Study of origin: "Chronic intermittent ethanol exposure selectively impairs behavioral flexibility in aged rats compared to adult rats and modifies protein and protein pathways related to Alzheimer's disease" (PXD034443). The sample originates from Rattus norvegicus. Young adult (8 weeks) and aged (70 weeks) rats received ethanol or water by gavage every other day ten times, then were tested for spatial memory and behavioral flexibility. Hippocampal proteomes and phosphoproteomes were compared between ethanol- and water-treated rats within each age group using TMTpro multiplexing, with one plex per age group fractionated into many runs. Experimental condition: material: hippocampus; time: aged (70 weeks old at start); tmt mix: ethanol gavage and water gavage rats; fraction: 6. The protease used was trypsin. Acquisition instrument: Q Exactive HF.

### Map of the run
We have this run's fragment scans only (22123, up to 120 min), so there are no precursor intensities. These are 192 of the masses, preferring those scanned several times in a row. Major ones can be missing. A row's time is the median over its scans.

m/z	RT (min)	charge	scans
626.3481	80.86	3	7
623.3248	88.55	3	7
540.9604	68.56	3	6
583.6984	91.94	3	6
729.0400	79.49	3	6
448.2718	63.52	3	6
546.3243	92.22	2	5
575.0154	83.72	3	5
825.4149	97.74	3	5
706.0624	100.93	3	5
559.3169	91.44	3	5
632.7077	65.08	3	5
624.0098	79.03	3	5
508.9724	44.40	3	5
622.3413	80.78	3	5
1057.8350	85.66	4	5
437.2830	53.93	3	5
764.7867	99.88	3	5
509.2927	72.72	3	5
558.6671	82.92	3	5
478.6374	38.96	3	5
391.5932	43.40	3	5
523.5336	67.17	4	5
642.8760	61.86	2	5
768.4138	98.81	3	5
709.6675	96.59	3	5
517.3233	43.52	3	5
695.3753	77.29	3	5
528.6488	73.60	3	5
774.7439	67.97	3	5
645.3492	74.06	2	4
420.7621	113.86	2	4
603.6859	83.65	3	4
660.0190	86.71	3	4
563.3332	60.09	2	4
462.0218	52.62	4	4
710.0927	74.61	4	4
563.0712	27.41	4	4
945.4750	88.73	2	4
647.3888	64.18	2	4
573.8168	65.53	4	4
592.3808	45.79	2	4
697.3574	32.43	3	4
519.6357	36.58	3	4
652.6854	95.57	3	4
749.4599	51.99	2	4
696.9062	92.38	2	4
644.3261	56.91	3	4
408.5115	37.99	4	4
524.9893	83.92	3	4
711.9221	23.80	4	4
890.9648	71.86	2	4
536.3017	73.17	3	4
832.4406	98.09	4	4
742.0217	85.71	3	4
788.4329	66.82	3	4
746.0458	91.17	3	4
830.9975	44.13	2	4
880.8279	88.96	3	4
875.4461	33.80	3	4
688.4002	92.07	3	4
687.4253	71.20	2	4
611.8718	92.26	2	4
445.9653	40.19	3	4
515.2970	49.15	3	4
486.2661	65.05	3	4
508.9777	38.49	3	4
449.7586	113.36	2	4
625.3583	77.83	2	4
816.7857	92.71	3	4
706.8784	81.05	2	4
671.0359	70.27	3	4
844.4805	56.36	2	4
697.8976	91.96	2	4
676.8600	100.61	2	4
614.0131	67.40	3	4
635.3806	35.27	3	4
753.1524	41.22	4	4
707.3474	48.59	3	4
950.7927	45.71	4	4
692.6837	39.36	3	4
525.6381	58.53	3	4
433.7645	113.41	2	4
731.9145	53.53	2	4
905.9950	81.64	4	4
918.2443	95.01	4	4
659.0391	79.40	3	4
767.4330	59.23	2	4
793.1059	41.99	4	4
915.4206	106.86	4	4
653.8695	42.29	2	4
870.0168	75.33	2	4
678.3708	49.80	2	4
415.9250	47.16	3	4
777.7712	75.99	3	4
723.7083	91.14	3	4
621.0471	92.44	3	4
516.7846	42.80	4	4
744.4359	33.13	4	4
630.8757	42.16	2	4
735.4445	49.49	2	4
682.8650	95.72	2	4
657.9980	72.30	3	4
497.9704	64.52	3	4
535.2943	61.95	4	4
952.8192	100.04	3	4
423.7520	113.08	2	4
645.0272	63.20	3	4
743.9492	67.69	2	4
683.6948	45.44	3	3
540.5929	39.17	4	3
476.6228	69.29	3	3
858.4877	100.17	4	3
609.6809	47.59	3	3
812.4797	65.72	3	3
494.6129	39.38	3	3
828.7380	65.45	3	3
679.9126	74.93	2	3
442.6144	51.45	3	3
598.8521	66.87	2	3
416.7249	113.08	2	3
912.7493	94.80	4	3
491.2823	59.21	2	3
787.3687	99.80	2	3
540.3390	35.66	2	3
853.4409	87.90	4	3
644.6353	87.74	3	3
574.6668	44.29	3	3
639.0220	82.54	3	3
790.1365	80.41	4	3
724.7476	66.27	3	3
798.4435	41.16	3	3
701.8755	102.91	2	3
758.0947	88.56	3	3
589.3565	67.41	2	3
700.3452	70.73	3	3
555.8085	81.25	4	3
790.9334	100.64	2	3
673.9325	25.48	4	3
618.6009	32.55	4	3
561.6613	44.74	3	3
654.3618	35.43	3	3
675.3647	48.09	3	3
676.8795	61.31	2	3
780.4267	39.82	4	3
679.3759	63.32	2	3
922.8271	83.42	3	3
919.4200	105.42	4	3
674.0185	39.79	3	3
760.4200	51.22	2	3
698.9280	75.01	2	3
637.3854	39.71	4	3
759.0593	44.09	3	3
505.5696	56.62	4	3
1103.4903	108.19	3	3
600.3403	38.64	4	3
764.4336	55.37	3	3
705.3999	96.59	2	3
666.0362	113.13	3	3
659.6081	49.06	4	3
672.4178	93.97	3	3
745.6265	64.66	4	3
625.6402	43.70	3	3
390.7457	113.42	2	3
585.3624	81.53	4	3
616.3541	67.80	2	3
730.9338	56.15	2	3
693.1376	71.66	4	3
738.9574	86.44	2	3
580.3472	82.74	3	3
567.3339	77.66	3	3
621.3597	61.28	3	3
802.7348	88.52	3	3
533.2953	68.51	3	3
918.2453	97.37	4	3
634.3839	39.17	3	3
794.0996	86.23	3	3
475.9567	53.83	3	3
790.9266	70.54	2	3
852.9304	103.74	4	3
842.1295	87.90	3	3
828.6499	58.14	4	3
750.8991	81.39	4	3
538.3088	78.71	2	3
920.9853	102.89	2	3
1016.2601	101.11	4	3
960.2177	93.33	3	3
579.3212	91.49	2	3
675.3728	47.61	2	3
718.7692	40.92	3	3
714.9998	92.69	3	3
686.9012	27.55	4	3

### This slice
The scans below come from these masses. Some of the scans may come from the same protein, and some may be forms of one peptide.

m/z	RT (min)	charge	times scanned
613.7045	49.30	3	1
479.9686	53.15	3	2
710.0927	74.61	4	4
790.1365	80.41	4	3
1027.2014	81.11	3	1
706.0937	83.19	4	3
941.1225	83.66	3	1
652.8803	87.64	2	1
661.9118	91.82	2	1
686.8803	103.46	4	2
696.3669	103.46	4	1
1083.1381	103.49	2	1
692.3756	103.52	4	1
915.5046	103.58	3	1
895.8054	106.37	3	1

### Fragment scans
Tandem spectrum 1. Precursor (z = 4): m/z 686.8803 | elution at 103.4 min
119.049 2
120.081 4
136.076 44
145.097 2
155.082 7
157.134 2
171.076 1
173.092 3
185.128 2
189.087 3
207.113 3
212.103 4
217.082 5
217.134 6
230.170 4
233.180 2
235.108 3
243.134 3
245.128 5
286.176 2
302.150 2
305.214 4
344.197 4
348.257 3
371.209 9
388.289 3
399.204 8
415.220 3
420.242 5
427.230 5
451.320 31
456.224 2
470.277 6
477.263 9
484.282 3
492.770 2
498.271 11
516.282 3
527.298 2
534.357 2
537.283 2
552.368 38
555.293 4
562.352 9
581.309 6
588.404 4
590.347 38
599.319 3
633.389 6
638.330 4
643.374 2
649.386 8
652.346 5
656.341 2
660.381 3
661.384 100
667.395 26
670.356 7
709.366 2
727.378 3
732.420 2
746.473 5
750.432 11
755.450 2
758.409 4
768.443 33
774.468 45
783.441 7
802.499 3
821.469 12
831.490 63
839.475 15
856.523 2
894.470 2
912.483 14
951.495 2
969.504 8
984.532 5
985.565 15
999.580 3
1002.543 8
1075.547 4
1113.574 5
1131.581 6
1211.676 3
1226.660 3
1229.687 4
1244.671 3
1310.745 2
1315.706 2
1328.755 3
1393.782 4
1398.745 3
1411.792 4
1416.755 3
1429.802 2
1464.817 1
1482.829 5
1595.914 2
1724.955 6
Matched peaks: y1 +K[TMTpro] (451.320); y2 +T (552.368); y3 +D (667.395); y4 +T (768.443); y5 +A (839.475); y6 +Y (1002.543); y7 +E (1131.581); y8 +L (1244.671); y9 +A (1315.706); y10 +T (1416.755); y11++ +V (758.409); b1 +[TMTpro]-D (420.242); b2 +G (477.263); b3 +L (590.347); b4 +A (661.384); b5 +L (774.468); b6 +G (831.490); b8 +PG (985.565); b10 +PF (1229.687); b11 +V (1328.755); b12 +T (1429.802); y2-H2O (534.357); y3-H2O (649.386); y4-H2O (750.432); y5-H2O (821.469); y6-H2O (984.532); y6-H2O++ (492.770); y7-H2O (1113.574); y8-H2O (1226.660); y10-H2O (1398.745); b4-H2O (643.374); b10-H2O (1211.676); b11-H2O (1310.745); b12-H2O (1411.792); b13-H2O (1482.829); b14-H2O (1595.914); b15-H2O (1724.955); a3 (562.352); a4 (633.389); a5 (746.473); int. TA-CO (145.097); int. GP (155.082); int. LA-CO (157.134); int. TA (173.092); int. LA (185.128); int. TD-CO (189.087); int. YA-CO (207.113); int. GPG (212.103); int. TD (217.082); int. PF-CO (217.134); int. YA (235.108); int. LE (243.134); int. PF (245.128); int. TAL (286.176); int. GPF (302.150); int. PFV (344.197); int. PGPF (399.204); int. TALE (415.220); int. PGPFV (498.271); int. PFVTA (516.282); int. PGPFVT (599.319); F immonium (120.081); Y immonium (136.076); cleaved tag (305.214)
Call: [TMTpro]-DGLALGPGPFVTALEYATDTK[TMTpro]
ID confidence: confident, 99%

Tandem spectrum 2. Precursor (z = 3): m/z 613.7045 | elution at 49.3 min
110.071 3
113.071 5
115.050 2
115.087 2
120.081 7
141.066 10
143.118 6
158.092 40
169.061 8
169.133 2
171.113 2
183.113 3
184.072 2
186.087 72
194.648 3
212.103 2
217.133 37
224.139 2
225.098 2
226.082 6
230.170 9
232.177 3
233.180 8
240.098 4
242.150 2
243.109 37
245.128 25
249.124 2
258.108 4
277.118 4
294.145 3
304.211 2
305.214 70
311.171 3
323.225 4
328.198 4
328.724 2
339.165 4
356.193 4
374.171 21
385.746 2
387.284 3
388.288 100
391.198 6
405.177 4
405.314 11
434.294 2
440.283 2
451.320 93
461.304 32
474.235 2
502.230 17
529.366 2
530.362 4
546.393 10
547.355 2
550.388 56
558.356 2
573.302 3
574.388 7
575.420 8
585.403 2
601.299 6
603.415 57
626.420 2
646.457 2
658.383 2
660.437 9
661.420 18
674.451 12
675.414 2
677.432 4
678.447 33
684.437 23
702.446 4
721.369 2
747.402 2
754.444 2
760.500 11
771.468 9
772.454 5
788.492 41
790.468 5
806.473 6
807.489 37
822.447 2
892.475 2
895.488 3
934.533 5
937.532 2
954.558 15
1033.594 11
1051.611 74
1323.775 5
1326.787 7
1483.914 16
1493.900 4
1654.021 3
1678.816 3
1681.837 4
Matched peaks: y1 +K[TMTpro] (451.320); y2 +V (550.388); y3 +Q (678.447); y4 +E (807.489); y5 +F (954.558); y6 +P (1051.611); y7 +K[TMTpro] (1483.914); y9 +GL (1654.021); b2 +NA (186.087); b3 +G (243.109); b4 +L (356.193); b5 +K[TMTpro] (788.492); y1-NH3 (434.294); y3-H2O (660.437); y3-NH3 (661.420); y4-NH3 (790.468); y5-NH3 (937.532); y6-H2O (1033.594); b2-NH3 (169.061); b3-H2O (225.098); b3-NH3 (226.082); b4-NH3 (339.165); b5-NH3 (771.468); b5-H2O++ (385.746); a2 (158.092); a4 (328.198); a5 (760.500); int. GL-CO (143.118); int. GL (171.113); int. PF-CO (217.133); int. EQ-H2O (240.098); int. AGL (242.150); int. PF (245.128); int. FE-CO (249.124); int. EQ (258.108); int. FE (277.118); int. PFE (374.171); int. FEQ (405.177); int. PFEQ (502.230); int. K[TMTpro]P (530.362); int. LK[TMTpro] (546.393); int. PFEQV (601.299); int. GLK[TMTpro] (603.415); int. AGLK[TMTpro] (674.451); int. K[TMTpro]PF (677.432); int. K[TMTpro]PFE (806.473); F immonium (120.081); cleaved tag (305.214)
Call: NAGLK[TMTpro]PFEQVK[TMTpro]
ID confidence: confident, 99%

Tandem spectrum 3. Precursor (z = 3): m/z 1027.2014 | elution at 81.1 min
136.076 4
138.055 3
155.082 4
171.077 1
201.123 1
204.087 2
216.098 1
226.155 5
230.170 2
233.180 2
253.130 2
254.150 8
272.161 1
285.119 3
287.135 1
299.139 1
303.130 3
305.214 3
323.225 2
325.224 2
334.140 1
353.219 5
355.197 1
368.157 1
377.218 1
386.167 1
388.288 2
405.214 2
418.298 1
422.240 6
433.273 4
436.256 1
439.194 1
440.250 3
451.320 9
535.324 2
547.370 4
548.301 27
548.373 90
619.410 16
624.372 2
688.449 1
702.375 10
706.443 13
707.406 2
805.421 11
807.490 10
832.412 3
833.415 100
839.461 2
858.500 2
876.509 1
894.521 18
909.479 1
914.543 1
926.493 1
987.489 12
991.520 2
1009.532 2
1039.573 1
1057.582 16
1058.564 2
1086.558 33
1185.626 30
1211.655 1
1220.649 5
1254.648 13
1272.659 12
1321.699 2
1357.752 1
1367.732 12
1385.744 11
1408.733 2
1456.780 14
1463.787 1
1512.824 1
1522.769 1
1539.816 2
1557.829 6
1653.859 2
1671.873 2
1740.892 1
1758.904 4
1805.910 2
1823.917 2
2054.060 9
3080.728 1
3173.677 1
Matched peaks: y1 +K[TMTpro] (451.320); y2 +P (548.373); y3 +A (619.410); y4 +S (706.443); y5 +T (807.490); y6 +S (894.521); y7 +Y (1057.582); y8 +Y (1220.649); y9 +T (1321.699); y10 +S (1408.733); y11 +N (1522.769); b1 +[TMTpro]-Q (433.273); b2 +D (548.301); b4 +PG (702.375); b5 +M (833.415); b7 +PG (987.489); b8 +V (1086.558); b9 +V (1185.626); b10 +S (1272.659); b11 +L (1385.744); b12 +A (1456.780); b13 +T (1557.829); b14 +N (1671.873); b15 +S (1758.904); y6-H2O (876.509); y7-H2O (1039.573); b10-H2O (1254.648); b11-H2O (1367.732); b13-H2O (1539.816); b14-H2O (1653.859); b15-H2O (1740.892); a5 (805.421); a8 (1058.564); a11 (1357.752); int. PG (155.082); int. SL (201.123); int. TN (216.098); int. PGV (254.150); int. SLA (272.161); int. TNS-H2O (285.119); int. ATN (287.135); int. TNS (303.130); int. PGVV (353.219); int. PGVVS (440.250); Y immonium (136.076); cleaved tag (305.214)
Call: [TMTpro]-QDPGMPGVVSLATNSTYYSTSAPK[TMTpro]
ID confidence: confident, 99%

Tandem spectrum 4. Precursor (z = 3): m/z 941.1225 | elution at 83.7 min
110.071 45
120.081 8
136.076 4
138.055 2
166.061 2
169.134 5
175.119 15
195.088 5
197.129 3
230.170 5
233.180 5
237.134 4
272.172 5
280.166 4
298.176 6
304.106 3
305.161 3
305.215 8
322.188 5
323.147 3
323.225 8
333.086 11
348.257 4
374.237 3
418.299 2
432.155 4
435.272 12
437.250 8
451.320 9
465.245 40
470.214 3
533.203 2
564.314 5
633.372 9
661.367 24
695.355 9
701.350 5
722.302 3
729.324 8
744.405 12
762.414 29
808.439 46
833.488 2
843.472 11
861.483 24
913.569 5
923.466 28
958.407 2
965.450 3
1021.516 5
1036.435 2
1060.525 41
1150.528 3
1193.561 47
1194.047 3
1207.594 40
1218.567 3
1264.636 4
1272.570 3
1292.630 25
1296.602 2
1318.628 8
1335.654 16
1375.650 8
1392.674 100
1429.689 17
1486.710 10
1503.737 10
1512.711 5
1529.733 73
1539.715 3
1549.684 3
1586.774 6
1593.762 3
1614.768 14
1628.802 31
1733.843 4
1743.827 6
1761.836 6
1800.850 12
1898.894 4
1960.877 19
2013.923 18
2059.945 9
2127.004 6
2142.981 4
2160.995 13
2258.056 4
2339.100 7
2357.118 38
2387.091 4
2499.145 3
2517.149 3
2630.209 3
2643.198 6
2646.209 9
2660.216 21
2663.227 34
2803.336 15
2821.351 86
Matched peaks: y1 +R (175.119); y2 +F (322.188); y3 +L (435.272); y4 +E (564.314); y5 +M (695.355); y6 +L (808.439); y7 +D (923.466); y8 +H (1060.525); y9 +F (1207.594); y10 +Q (1335.654); y11 +G (1392.674); y12 +H (1529.733); y13 +V (1628.802); y14 +D (1743.827); y15 +G (1800.850); y16 +C[Carbamidomethyl] (1960.877); y17 +V (2059.945); y18 +T (2160.995); y20 +PV (2357.118); b1 +[TMTpro]-C[Carbamidomethyl] (465.245); b3 +PV (661.367); b4 +T (762.414); b5 +V (861.483); b6 +C[Carbamidomethyl] (1021.516); b8 +GD (1193.561); b9 +V (1292.630); b10 +H (1429.689); b11 +G (1486.710); b12 +Q (1614.768); b13 +F (1761.836); b14 +H (1898.894); b15 +D (2013.923); b16 +L (2127.004); b17 +M (2258.056); b18 +E (2387.091); b18++ (1194.047); y2-NH3 (305.161); y10-NH3 (1318.628); y11-NH3 (1375.650); y12-NH3 (1512.711); y18-H2O (2142.981); y20-H2O (2339.100); b4-H2O (744.405); b5-H2O (843.472); b20-NH3 (2630.209); a1 (437.250); a3 (633.372); a5 (833.488); a9 (1264.636); a12 (1586.774); a13 (1733.843); precursor (2821.351); int. PV-CO (169.134); int. HG (195.088); int. PV (197.129); int. VH (237.134); int. PVT-H2O (280.166); int. PVT (298.176); int. HGQ (323.147); int. C[Carbamidomethyl]GD (333.086); int. VC[Carbamidomethyl]GD (432.155); int. HGQF (470.214); H immonium (110.071); F immonium (120.081); cleaved tag (305.215)
Call: [TMTpro]-C[Carbamidomethyl]PVTVC[Carbamidomethyl]GDVHGQFHDLMELFR
ID confidence: confident, 99%

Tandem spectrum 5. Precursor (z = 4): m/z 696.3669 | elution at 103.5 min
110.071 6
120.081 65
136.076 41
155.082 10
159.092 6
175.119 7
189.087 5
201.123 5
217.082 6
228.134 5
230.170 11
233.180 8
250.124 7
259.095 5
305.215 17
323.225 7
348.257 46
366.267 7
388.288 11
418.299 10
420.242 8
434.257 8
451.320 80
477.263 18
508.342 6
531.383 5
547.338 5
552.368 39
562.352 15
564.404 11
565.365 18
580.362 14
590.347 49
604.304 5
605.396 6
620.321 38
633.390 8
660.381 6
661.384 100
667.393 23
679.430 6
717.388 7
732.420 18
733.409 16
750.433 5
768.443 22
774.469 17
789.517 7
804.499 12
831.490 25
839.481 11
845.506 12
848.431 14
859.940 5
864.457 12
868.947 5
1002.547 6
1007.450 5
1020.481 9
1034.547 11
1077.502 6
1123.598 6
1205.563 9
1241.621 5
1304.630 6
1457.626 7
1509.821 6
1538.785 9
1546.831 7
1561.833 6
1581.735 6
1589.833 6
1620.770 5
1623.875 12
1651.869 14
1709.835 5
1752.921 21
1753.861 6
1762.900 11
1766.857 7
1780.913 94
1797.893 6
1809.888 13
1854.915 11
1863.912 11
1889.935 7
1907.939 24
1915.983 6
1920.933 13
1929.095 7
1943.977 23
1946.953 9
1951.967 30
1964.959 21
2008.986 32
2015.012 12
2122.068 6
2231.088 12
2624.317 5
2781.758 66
Matched peaks: no assignments
Call: unassigned

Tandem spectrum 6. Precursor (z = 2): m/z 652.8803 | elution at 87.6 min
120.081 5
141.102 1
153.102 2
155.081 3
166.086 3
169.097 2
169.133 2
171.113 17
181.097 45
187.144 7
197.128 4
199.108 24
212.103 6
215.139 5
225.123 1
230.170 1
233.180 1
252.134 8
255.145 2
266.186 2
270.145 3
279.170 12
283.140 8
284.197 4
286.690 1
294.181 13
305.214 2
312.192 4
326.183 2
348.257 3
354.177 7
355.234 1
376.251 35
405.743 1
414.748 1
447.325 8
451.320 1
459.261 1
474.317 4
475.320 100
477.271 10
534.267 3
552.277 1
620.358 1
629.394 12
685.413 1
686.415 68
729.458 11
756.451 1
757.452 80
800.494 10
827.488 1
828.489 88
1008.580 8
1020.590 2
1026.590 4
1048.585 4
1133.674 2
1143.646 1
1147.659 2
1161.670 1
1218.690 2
Matched peaks: y1 +F (166.086); y2 +I (279.170); y4 +PT (477.271); b1 +[TMTpro]-A (376.251); b2 +V (475.320); b4 +PG (629.394); b5 +G (686.415); b6 +A (757.452); b7 +A (828.489); b9 +PT (1026.590); y4-H2O (459.261); b9-H2O (1008.580); a1 (348.257); a2 (447.325); a6 (729.458); a7 (800.494); int. AP-CO (141.102); int. PG (155.081); int. AP (169.097); int. VP-CO (169.133); int. PT-CO (171.113); int. PT-H2O (181.097); int. TI-CO (187.144); int. VP (197.128); int. PT (199.108); int. PGG (212.103); int. TI (215.139); int. APT-H2O (252.134); int. APT (270.145); int. PGGA (283.140); int. PTI-H2O (294.181); int. PTI (312.192); int. PGGAA (354.177); F immonium (120.081); cleaved tag (305.214)
Call: [TMTpro]-AVPGGAAPTIF
ID confidence: confident, 99%

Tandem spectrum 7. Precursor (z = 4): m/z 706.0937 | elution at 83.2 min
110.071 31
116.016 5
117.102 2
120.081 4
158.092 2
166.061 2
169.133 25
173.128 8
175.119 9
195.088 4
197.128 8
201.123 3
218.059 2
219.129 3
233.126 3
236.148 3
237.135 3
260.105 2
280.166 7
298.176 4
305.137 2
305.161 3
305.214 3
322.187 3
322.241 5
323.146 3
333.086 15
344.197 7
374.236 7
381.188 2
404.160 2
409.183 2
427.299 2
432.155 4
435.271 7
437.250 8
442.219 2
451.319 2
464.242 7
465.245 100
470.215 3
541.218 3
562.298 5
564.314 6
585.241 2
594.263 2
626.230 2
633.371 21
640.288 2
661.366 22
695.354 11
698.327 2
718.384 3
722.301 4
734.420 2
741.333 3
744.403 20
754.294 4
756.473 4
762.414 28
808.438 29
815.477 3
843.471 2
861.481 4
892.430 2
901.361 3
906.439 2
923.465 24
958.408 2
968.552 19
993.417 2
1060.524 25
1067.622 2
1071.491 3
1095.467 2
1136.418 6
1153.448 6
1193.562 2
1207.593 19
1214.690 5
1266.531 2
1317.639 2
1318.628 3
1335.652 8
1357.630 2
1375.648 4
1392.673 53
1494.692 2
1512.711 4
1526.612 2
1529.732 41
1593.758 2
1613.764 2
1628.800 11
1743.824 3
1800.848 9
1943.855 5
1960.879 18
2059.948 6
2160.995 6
Same neutral mass as scan 4, in a different charge state and at about the same time. Recurring here: scan 4's y11, y12, y13, y14, y15, y16, y17 and y18.
Matched peaks: y1 +R (175.119); y2 +F (322.187); y3 +L (435.271); y4 +E (564.314); y5 +M (695.354); y6 +L (808.438); y7 +D (923.465); y8 +H (1060.524); y9 +F (1207.593); y10 +Q (1335.652); y11 +G (1392.673); y12 +H (1529.732); y13 +V (1628.800); y14 +D (1743.824); y15 +G (1800.848); y16 +C[Carbamidomethyl] (1960.879); y17 +V (2059.948); y18 +T (2160.995); b1 +[TMTpro]-C[Carbamidomethyl] (465.245); b2 +P (562.298); b3 +V (661.366); b4 +T (762.414); b5 +V (861.481); b8 +C[Carbamidomethyl]GD (1193.562); y1-NH3 (158.092); y2-NH3 (305.161); y7-NH3 (906.439); y10-H2O (1317.639); y10-NH3 (1318.628); y11-NH3 (1375.648); y12-NH3 (1512.711); y16-NH3 (1943.855); b4-H2O (744.403); b5-H2O (843.471); a1 (437.250); a3 (633.371); a4 (734.420); int. PV-CO (169.133); int. VT-CO (173.128); int. HG (195.088); int. PV (197.128); int. VT (201.123); int. C[Carbamidomethyl]G (218.059); int. VH (237.135); int. VC[Carbamidomethyl] (260.105); int. PVT-H2O (280.166); int. PVT (298.176); int. HGQ (323.146); int. C[Carbamidomethyl]GD (333.086); int. GDVH (409.183); int. VC[Carbamidomethyl]GD (432.155); int. HGQF (470.215); H immonium (110.071); F immonium (120.081); cleaved tag (305.214)
Call: [TMTpro]-C[Carbamidomethyl]PVTVC[Carbamidomethyl]GDVHGQFHDLMELFR
ID confidence: confident, 99%

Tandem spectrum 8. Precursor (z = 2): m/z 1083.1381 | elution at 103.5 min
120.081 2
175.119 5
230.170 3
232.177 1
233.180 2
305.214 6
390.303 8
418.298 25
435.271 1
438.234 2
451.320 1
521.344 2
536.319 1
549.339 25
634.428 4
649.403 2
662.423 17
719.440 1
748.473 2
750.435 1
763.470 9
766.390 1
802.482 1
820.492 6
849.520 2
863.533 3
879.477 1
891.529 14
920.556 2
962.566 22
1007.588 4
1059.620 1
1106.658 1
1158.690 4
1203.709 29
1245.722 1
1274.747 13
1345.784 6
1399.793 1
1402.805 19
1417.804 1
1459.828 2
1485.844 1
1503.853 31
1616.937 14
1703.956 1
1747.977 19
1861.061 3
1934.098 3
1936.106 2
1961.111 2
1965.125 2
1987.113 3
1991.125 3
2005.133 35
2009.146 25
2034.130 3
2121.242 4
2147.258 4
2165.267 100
Matched peaks: y1 +R (175.119); y3 +FL (435.271); y4 +T (536.319); y5 +L (649.403); y6 +V (748.473); y7 +T (849.520); y8 +A (920.556); y9 +S (1007.588); y10 +V (1106.658); y11 +P (1203.709); y12 +A (1274.747); y13 +A (1345.784); y14 +G (1402.805); y15 +T (1503.853); y16 +I (1616.937); y17 +M (1747.977); b1 +[TMTpro]-L (418.298); b2 +M (549.339); b3 +I (662.423); b4 +T (763.470); b5 +G (820.492); b6 +A (891.529); b7 +A (962.566); b8 +P (1059.620); b9 +V (1158.690); b10 +S (1245.722); b12 +AT (1417.804); y15-H2O (1485.844); b5-H2O (802.482); b12-H2O (1399.793); a1 (390.303); a2 (521.344); a3 (634.428); a6 (863.533); precursor (2165.267); F immonium (120.081); cleaved tag (305.214)
Call: [TMTpro]-LMITGAAPVSATVLTFLR
ID confidence: confident, 99%

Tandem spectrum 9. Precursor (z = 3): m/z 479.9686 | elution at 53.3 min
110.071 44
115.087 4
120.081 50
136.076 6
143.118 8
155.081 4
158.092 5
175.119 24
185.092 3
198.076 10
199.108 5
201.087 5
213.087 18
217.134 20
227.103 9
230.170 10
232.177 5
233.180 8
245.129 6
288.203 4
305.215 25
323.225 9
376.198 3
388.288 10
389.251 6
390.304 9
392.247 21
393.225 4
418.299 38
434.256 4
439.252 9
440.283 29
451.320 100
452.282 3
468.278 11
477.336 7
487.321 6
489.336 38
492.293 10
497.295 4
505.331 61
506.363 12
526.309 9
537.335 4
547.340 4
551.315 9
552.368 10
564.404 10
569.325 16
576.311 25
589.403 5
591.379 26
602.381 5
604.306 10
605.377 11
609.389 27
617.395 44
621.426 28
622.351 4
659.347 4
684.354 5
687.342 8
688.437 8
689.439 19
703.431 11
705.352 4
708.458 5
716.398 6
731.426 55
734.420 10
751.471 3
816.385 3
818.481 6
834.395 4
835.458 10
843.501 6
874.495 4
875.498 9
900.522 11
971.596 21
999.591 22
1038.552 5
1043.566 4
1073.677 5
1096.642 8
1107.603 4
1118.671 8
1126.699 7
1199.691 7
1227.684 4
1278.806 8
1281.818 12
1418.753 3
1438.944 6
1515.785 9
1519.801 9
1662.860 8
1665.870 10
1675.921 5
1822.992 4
Matched peaks: y1 +K[TMTpro] (451.320); y2 +L (564.404); y3 +G (621.426); b1 +[TMTpro]-I (418.299); b2 +A (489.336); b3 +Q (617.395); b4 +A (688.437); b6 +EG (874.495); a1 (390.304); a3 (589.403); cleaved tag (305.215)
Call: [TMTpro]-IAQAEGLK[TMTpro]
ID confidence: confident, 99%

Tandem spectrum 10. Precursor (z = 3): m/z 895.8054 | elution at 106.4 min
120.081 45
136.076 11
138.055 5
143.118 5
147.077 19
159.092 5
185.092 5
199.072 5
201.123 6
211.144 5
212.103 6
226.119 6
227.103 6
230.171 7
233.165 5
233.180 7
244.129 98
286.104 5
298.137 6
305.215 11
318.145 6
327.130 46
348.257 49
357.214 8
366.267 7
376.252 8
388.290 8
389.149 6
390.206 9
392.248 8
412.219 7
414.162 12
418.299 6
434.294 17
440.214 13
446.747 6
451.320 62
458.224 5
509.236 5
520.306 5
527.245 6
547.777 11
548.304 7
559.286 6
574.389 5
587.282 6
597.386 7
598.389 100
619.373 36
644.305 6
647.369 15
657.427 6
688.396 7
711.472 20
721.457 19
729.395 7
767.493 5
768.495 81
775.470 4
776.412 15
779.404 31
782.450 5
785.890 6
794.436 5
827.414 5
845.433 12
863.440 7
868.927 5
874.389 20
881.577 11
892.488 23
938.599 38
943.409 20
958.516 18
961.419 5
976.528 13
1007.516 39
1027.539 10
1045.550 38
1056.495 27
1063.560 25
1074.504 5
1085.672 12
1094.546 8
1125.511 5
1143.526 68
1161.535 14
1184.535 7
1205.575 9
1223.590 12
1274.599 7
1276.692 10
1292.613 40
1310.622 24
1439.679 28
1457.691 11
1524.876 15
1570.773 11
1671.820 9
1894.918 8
Matched peaks: y1 +Q (147.077); y2 +P (244.129); y3 +L (357.214); b1 +[TMTpro]-A (376.252); b3 +SG (520.306); b4 +V (619.373); b5 +C[Carbamidomethyl] (779.404); b6 +I (892.488); b7 +D (1007.516); b8 +S (1094.546); b9 +E (1223.590); b10 +S (1310.622); b11 +F (1457.691); b12 +L (1570.773); b13 +T (1671.820); y2-H2O (226.119); y2-NH3 (227.103); b9-H2O (1205.575); b10-H2O (1292.613); b11-H2O (1439.679); a1 (348.257); int. C[Carbamidomethyl]ID (389.149); F immonium (120.081); cleaved tag (305.215)
Call: [TMTpro]-ASGVC[Carbamidomethyl]IDSESFLTTASIVSVLPQ
ID confidence: confident, 99%

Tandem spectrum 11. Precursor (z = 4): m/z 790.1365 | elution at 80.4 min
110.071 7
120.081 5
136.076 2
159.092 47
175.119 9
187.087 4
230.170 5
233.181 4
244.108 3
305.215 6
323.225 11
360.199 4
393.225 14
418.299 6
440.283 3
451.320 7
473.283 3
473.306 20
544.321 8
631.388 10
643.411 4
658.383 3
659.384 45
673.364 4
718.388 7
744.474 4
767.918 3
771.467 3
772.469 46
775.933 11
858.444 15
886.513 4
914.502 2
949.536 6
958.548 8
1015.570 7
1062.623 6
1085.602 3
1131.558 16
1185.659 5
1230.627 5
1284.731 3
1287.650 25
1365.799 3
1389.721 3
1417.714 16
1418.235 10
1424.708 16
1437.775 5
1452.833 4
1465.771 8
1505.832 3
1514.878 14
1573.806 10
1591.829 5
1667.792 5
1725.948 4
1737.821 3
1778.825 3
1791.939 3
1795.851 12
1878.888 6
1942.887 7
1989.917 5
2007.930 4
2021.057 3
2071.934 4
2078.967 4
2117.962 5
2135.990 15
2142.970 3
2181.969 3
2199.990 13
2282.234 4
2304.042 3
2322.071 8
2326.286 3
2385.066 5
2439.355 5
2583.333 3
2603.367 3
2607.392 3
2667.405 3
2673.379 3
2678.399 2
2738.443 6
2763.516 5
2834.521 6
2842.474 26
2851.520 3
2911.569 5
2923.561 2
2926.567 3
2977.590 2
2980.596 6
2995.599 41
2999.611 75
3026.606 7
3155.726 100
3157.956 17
Matched peaks: y1 +R (175.119); y3 +NA (360.199); y4 +I (473.283); y5 +A (544.321); y6 +E (673.364); y8 +AN (858.444); y10 +C[Carbamidomethyl]I (1131.558); y11 +V (1230.627); y12 +G (1287.650); y13 +H (1424.708); y15 +NE (1667.792); y17 +GA (1795.851); y18 +M[Oxidation] (1942.887); y19 +E (2071.934); y20 +A (2142.970); y21 +G (2199.990); b2 +[TMTpro]-PA (473.306); b3 +W (659.384); b4 +L (772.469); b5 +W (958.548); b6 +G (1015.570); y17-NH3 (1778.825); y18-CH4SO (1878.888); y19-CH4SO (2007.930); y20-CH4SO (2078.967); y21-CH4SO (2135.990); y21-H2O (2181.969); y22-CH4SO (2322.071); a3 (631.388); a4 (744.474); H immonium (110.071); W immonium (159.092); cleaved tag (305.215)
Call: [TMTpro]-PAWLWGAEM[Oxidation]GANEHGVC[Carbamidomethyl]IANEAINAR
ID confidence: confident, 99%

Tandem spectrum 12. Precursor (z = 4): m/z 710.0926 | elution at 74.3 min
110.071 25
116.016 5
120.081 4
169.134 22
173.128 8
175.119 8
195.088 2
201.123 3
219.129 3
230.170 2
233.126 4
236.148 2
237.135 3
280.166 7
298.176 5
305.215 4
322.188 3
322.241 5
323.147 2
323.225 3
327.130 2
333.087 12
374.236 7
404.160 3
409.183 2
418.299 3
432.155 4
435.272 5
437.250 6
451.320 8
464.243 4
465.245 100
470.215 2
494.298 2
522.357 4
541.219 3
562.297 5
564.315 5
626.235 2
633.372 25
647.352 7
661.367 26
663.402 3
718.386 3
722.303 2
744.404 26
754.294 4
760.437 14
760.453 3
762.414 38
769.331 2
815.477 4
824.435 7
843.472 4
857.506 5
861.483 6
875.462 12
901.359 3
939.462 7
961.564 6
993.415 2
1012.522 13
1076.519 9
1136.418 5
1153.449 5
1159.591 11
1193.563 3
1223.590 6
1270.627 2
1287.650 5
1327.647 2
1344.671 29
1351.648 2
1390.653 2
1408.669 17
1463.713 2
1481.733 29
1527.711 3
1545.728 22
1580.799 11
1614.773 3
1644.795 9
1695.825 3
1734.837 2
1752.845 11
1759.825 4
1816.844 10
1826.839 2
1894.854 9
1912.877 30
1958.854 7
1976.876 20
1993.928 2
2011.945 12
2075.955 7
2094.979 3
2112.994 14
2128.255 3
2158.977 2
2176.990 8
Against scan 7, this peptide measures about 16.00 Da heavier. The peaks in common include scan 7's b3, b4, b5, b8, y1, y2, y3 and y4. Shifted by that mass: that scan's y6 to 824.435, y7 to 939.462, y8 to 1076.519, y9 to 1223.590, y10 to 1351.648.
Matched peaks: y1 +R (175.119); y2 +F (322.188); y3 +L (435.272); y4 +E (564.315); y6 +LM[Oxidation] (824.435); y7 +D (939.462); y8 +H (1076.519); y9 +F (1223.590); y10 +Q (1351.648); y11 +G (1408.669); y12 +H (1545.728); y13 +V (1644.795); y14 +D (1759.825); y15 +G (1816.844); y16 +C[Carbamidomethyl] (1976.876); y17 +V (2075.955); y18 +T (2176.990); b1 +[TMTpro]-C[Carbamidomethyl] (465.245); b2 +P (562.297); b3 +V (661.367); b4 +T (762.414); b5 +V (861.483); b8 +C[Carbamidomethyl]GD (1193.563); b12 (1614.773); y5-CH4SO (647.352); y6-CH4SO (760.437); y7-CH4SO (875.462); y8-CH4SO (1012.522); y9-CH4SO (1159.591); y10-CH4SO (1287.650); y11-CH4SO (1344.671); y11-H2O (1390.653); y12-CH4SO (1481.733); y12-H2O (1527.711); y13-CH4SO (1580.799); y14-CH4SO (1695.825); y15-CH4SO (1752.845); y16-CH4SO (1912.877); y16-H2O (1958.854); y17-CH4SO (2011.945); y18-CH4SO (2112.994); y18-H2O (2158.977); b4-H2O (744.404); b5-H2O (843.472); a1 (437.250); a3 (633.372); int. VT-CO (173.128); int. HG (195.088); int. VT (201.123); int. VH (237.135); int. PVT-H2O (280.166); int. PVT (298.176); int. HGQ (323.147); int. C[Carbamidomethyl]GD (333.087); int. GDVH (409.183); int. VC[Carbamidomethyl]GD (432.155); int. HGQF (470.215); H immonium (110.071); F immonium (120.081); cleaved tag (305.215)
Call: [TMTpro]-C[Carbamidomethyl]PVTVC[Carbamidomethyl]GDVHGQFHDLM[Oxidation]ELFR
ID confidence: confident, 99%

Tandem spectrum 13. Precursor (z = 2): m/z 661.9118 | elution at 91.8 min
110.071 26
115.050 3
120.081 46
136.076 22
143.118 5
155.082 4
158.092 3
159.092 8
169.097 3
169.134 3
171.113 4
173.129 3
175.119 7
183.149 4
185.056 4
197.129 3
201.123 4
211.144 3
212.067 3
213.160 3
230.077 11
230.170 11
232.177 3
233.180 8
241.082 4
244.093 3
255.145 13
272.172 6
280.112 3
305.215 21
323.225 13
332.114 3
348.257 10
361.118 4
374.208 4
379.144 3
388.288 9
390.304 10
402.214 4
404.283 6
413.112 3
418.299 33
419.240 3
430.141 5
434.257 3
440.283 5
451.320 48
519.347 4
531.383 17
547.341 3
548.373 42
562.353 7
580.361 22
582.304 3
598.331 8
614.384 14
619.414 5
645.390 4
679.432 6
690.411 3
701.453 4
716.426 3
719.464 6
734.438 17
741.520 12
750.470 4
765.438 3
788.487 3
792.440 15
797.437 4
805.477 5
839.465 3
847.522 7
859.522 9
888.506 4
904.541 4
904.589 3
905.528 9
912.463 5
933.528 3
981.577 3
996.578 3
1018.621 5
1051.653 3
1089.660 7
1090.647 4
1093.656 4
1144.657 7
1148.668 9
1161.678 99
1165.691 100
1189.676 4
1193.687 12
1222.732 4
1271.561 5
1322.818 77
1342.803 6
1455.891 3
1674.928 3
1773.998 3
Matched peaks: y1 +R (175.119); y2 +P (272.172); y3 +F (419.240); y4 +Y (582.304); y6 +PL (792.440); y7 +L (905.528); b1 +[TMTpro]-L (418.299); b2 +L (531.383); b4 +PL (741.520); b5 +Y (904.589); b6 +F (1051.653); y1-NH3 (158.092); y2-NH3 (255.145); y3-NH3 (402.214); y7-NH3 (888.506); a1 (390.304); precursor (1322.818); int. PLY (374.208); F immonium (120.081); Y immonium (136.076); cleaved tag (305.215)
Call: [TMTpro]-LLPLYFPR
ID confidence: confident, 99%

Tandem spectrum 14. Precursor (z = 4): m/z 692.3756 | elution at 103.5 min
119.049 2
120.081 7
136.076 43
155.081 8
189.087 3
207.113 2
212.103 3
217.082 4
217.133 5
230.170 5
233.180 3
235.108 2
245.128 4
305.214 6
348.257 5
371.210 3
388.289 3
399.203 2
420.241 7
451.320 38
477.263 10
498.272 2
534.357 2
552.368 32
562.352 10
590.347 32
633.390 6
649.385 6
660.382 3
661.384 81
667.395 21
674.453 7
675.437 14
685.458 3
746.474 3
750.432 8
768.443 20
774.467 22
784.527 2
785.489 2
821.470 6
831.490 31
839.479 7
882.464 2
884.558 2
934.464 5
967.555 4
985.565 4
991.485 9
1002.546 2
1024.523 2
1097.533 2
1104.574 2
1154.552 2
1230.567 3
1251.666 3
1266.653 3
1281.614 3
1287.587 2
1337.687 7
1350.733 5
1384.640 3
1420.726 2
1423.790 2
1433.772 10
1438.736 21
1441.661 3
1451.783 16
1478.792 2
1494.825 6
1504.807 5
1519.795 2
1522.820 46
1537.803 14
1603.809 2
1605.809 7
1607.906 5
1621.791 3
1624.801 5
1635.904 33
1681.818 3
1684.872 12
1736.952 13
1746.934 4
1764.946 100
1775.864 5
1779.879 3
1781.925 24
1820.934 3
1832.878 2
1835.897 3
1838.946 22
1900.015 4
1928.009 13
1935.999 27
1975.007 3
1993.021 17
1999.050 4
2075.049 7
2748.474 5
Against scan 1, the neutral mass is about 21.98 Da heavier. Recurring here: that scan's b6, b8, y1, y2, y3, y4, y5 and y6. Moved by the same mass: that scan's y8 to 1266.653, y9 to 1337.687, y10 to 1438.736.
Matched peaks: y1 +K[TMTpro] (451.320); y2 +T (552.368); y3 +D (667.395); y4 +T (768.443); y5 +A (839.479); y6 +Y (1002.546); y8 +LE[Cation:Na] (1266.653); y9 +A (1337.687); y10 +T (1438.736); y11 +V (1537.803); y12 +F (1684.872); y13 +P (1781.925); y14 +G (1838.946); y15 +P (1935.999); y16 +G (1993.021); b1 +[TMTpro]-D (420.241); b2 +G (477.263); b3 +L (590.347); b4 +A (661.384); b5 +L (774.467); b6 +G (831.490); b8 +PG (985.565); b15 (1764.946); b16 +Y (1928.009); b17 +A (1999.050); y2-H2O (534.357); y3-H2O (649.385); y4-H2O (750.432); y5-H2O (821.470); y10-H2O (1420.726); y11-H2O (1519.795); y13-H2O++ (882.464); y14-H2O (1820.934); y16-H2O (1975.007); b8-H2O (967.555); b15-H2O (1746.934); a3 (562.352); a4 (633.390); a5 (746.474); a15 (1736.952); a16 (1900.015); int. GP (155.081); int. TD-CO (189.087); int. YA-CO (207.113); int. GPG (212.103); int. TD (217.082); int. PF-CO (217.133); int. YA (235.108); int. PF (245.128); int. PGPF (399.203); int. PGPFV (498.272); F immonium (120.081); Y immonium (136.076); cleaved tag (305.214)
Call: [TMTpro]-DGLALGPGPFVTALEYATDTK[TMTpro] and a sodium ion in place of a proton (+21.982 Da), position not fixed by the fragments
ID confidence: probable, 90%

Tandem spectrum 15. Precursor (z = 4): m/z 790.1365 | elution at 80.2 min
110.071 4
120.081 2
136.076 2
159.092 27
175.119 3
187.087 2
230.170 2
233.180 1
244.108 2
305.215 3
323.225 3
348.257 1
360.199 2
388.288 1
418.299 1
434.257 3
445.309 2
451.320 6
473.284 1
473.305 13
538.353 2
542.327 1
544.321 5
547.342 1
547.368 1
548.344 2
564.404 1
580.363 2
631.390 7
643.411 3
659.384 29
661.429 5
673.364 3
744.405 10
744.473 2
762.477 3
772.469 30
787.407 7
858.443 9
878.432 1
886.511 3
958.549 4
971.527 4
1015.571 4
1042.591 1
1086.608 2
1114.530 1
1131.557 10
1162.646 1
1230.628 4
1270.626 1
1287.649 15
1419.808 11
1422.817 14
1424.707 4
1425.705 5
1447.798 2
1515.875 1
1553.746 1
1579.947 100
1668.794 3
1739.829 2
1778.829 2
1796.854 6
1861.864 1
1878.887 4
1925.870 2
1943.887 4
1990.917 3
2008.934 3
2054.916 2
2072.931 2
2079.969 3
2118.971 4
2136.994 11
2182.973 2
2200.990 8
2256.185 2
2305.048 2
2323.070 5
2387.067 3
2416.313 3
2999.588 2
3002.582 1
Same precursor as scan 11 and at about the same time. Recurring here: scan 11's y4, y5, y6, y8, y10, y11, y12 and y13.
Matched peaks: y1 +R (175.119); y3 +NA (360.199); y4 +I (473.284); y5 +A (544.321); y6 +E (673.364); y7 +N (787.407); y8 +A (858.443); y9 +I (971.527); y10 +C[Carbamidomethyl] (1131.557); y11 +V (1230.628); y12 +G (1287.649); y13 +H (1424.707); y14 +E (1553.746); b2 +[TMTpro]-PA (473.305); b3 +W (659.384); b4 +L (772.469); b5 +W (958.549); b6 +G (1015.571); b7 +A (1086.608); y10-NH3 (1114.530); y12-NH3 (1270.626); y17-NH3 (1778.829); y18-CH4SO (1878.887); y18-NH3 (1925.870); y19-NH3 (2054.916); y21-NH3 (2182.973); a2 (445.309); a3 (631.390); a4 (744.473); int. WG (244.108); H immonium (110.071); W immonium (159.092); cleaved tag (305.215); y13 M+1 (1425.705)
Call: [TMTpro]-PAWLWGAEM[Oxidation]GANEHGVC[Carbamidomethyl]IANEAINAR
ID confidence: confident, 99%

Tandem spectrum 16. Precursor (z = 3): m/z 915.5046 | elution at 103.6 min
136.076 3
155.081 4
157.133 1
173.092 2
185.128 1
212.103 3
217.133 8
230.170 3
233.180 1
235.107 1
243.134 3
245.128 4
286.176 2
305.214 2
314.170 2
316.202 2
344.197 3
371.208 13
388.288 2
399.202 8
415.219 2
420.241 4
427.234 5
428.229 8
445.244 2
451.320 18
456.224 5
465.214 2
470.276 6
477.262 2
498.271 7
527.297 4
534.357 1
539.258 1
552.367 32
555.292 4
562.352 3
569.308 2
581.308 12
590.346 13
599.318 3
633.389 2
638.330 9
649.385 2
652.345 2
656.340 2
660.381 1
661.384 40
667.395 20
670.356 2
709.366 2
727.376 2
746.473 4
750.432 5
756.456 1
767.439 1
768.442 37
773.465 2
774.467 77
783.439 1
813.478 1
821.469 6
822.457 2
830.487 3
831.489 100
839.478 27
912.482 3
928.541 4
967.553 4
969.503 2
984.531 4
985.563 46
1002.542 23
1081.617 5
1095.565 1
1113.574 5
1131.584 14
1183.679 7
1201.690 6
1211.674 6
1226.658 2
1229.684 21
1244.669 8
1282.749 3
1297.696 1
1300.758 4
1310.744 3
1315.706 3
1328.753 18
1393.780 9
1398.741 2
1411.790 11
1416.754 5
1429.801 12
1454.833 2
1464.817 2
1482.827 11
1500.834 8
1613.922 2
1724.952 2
Same neutral mass as scan 1, in a different charge state and at about the same time. Recurring here: scan 1's y3, y4, y5, y6, y7, y8, y9 and y10.
Matched peaks: y1 +K[TMTpro] (451.320); y2 +T (552.367); y3 +D (667.395); y4 +T (768.442); y5 +A (839.478); y6 +Y (1002.542); y7 +E (1131.584); y8 +L (1244.669); y9 +A (1315.706); y10 +T (1416.754); b1 +[TMTpro]-D (420.241); b2 +G (477.262); b3 +L (590.346); b4 +A (661.384); b5 +L (774.467); b6 +G (831.489); b7 +P (928.541); b8 +G (985.563); b10 +PF (1229.684); b11 +V (1328.753); b12 +T (1429.801); b13 +A (1500.834); b14 +L (1613.922); y2-H2O (534.357); y3-H2O (649.385); y4-H2O (750.432); y5-H2O (821.469); y5-NH3 (822.457); y6-H2O (984.531); y7-H2O (1113.574); y8-H2O (1226.658); y9-H2O (1297.696); y10-H2O (1398.741); b5-H2O (756.456); b6-H2O (813.478); b8-H2O (967.553); b10-H2O (1211.674); b11-H2O (1310.744); b12-H2O (1411.790); b13-H2O (1482.827); b15-H2O (1724.952); a3 (562.352); a4 (633.389); a5 (746.473); a10 (1201.690); a11 (1300.758); int. GP (155.081); int. LA-CO (157.133); int. TA (173.092); int. LA (185.128); int. GPG (212.103); int. PF-CO (217.133); int. YA (235.107); int. LE (243.134); int. PF (245.128); int. TAL (286.176); int. ALE (314.170); int. PFV (344.197); int. PGPF (399.202); int. TALE (415.219); int. PFVT (445.244); int. PGPFV (498.271); int. PGPFVT (599.318); Y immonium (136.076); cleaved tag (305.214)
Call: [TMTpro]-DGLALGPGPFVTALEYATDTK[TMTpro]
ID confidence: confident, 99%

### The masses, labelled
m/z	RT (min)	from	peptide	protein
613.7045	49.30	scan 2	NAGLK[TMTpro]PFEQVK[TMTpro]	Acsl1
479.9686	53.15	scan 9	[TMTpro]-IAQAEGLK[TMTpro]	Hint2
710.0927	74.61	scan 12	[TMTpro]-C[Carbamidomethyl]PVTVC[Carbamidomethyl]GDVHGQFHDLM[Oxidation]ELFR	Ppp2ca (or a close relative)
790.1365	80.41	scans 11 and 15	[TMTpro]-PAWLWGAEM[Oxidation]GANEHGVC[Carbamidomethyl]IANEAINAR	Scrn1
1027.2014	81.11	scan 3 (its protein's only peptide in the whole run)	[TMTpro]-QDPGMPGVVSLATNSTYYSTSAPK[TMTpro]	Shroom2 (rests on one peptide)
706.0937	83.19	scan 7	[TMTpro]-C[Carbamidomethyl]PVTVC[Carbamidomethyl]GDVHGQFHDLMELFR	Ppp2ca (or a close relative)
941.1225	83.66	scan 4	[TMTpro]-C[Carbamidomethyl]PVTVC[Carbamidomethyl]GDVHGQFHDLMELFR	Ppp2ca (or a close relative)
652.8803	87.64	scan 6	[TMTpro]-AVPGGAAPTIF	Hint2
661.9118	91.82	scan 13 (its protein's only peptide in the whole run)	[TMTpro]-LLPLYFPR	Gdap2 (rests on one peptide)
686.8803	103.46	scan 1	[TMTpro]-DGLALGPGPFVTALEYATDTK[TMTpro]	Hdhd2
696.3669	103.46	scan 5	not assigned	-
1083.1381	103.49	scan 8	[TMTpro]-LMITGAAPVSATVLTFLR	Acsl1
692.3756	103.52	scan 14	[TMTpro]-DGLALGPGPFVTALEYATDTK[TMTpro] and a sodium ion in place of a proton (+21.982 Da), position not fixed by the fragments	Hdhd2
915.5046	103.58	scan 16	[TMTpro]-DGLALGPGPFVTALEYATDTK[TMTpro]	Hdhd2
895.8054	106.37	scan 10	[TMTpro]-ASGVC[Carbamidomethyl]IDSESFLTTASIVSVLPQ	Scrn1

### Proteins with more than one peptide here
- Scans 2 and 8: 2 peptides of Long-chain-fatty-acid--CoA ligase 1 (Acsl1, P18163). These scans cover residues 431-448 and 645-655 of its 699 residues.
- Scans 6 and 9: 2 peptides of Histidine triad nucleotide binding protein 2 (Hint2, D4AB01). These scans cover residues 72-82 and 147-154 of its 189 residues.
- Scans 10, 11 and 15: 2 peptides of Secernin-1 (Scrn1, Q6AY84). These scans cover residues 73-98 and 262-284 of its 414 residues.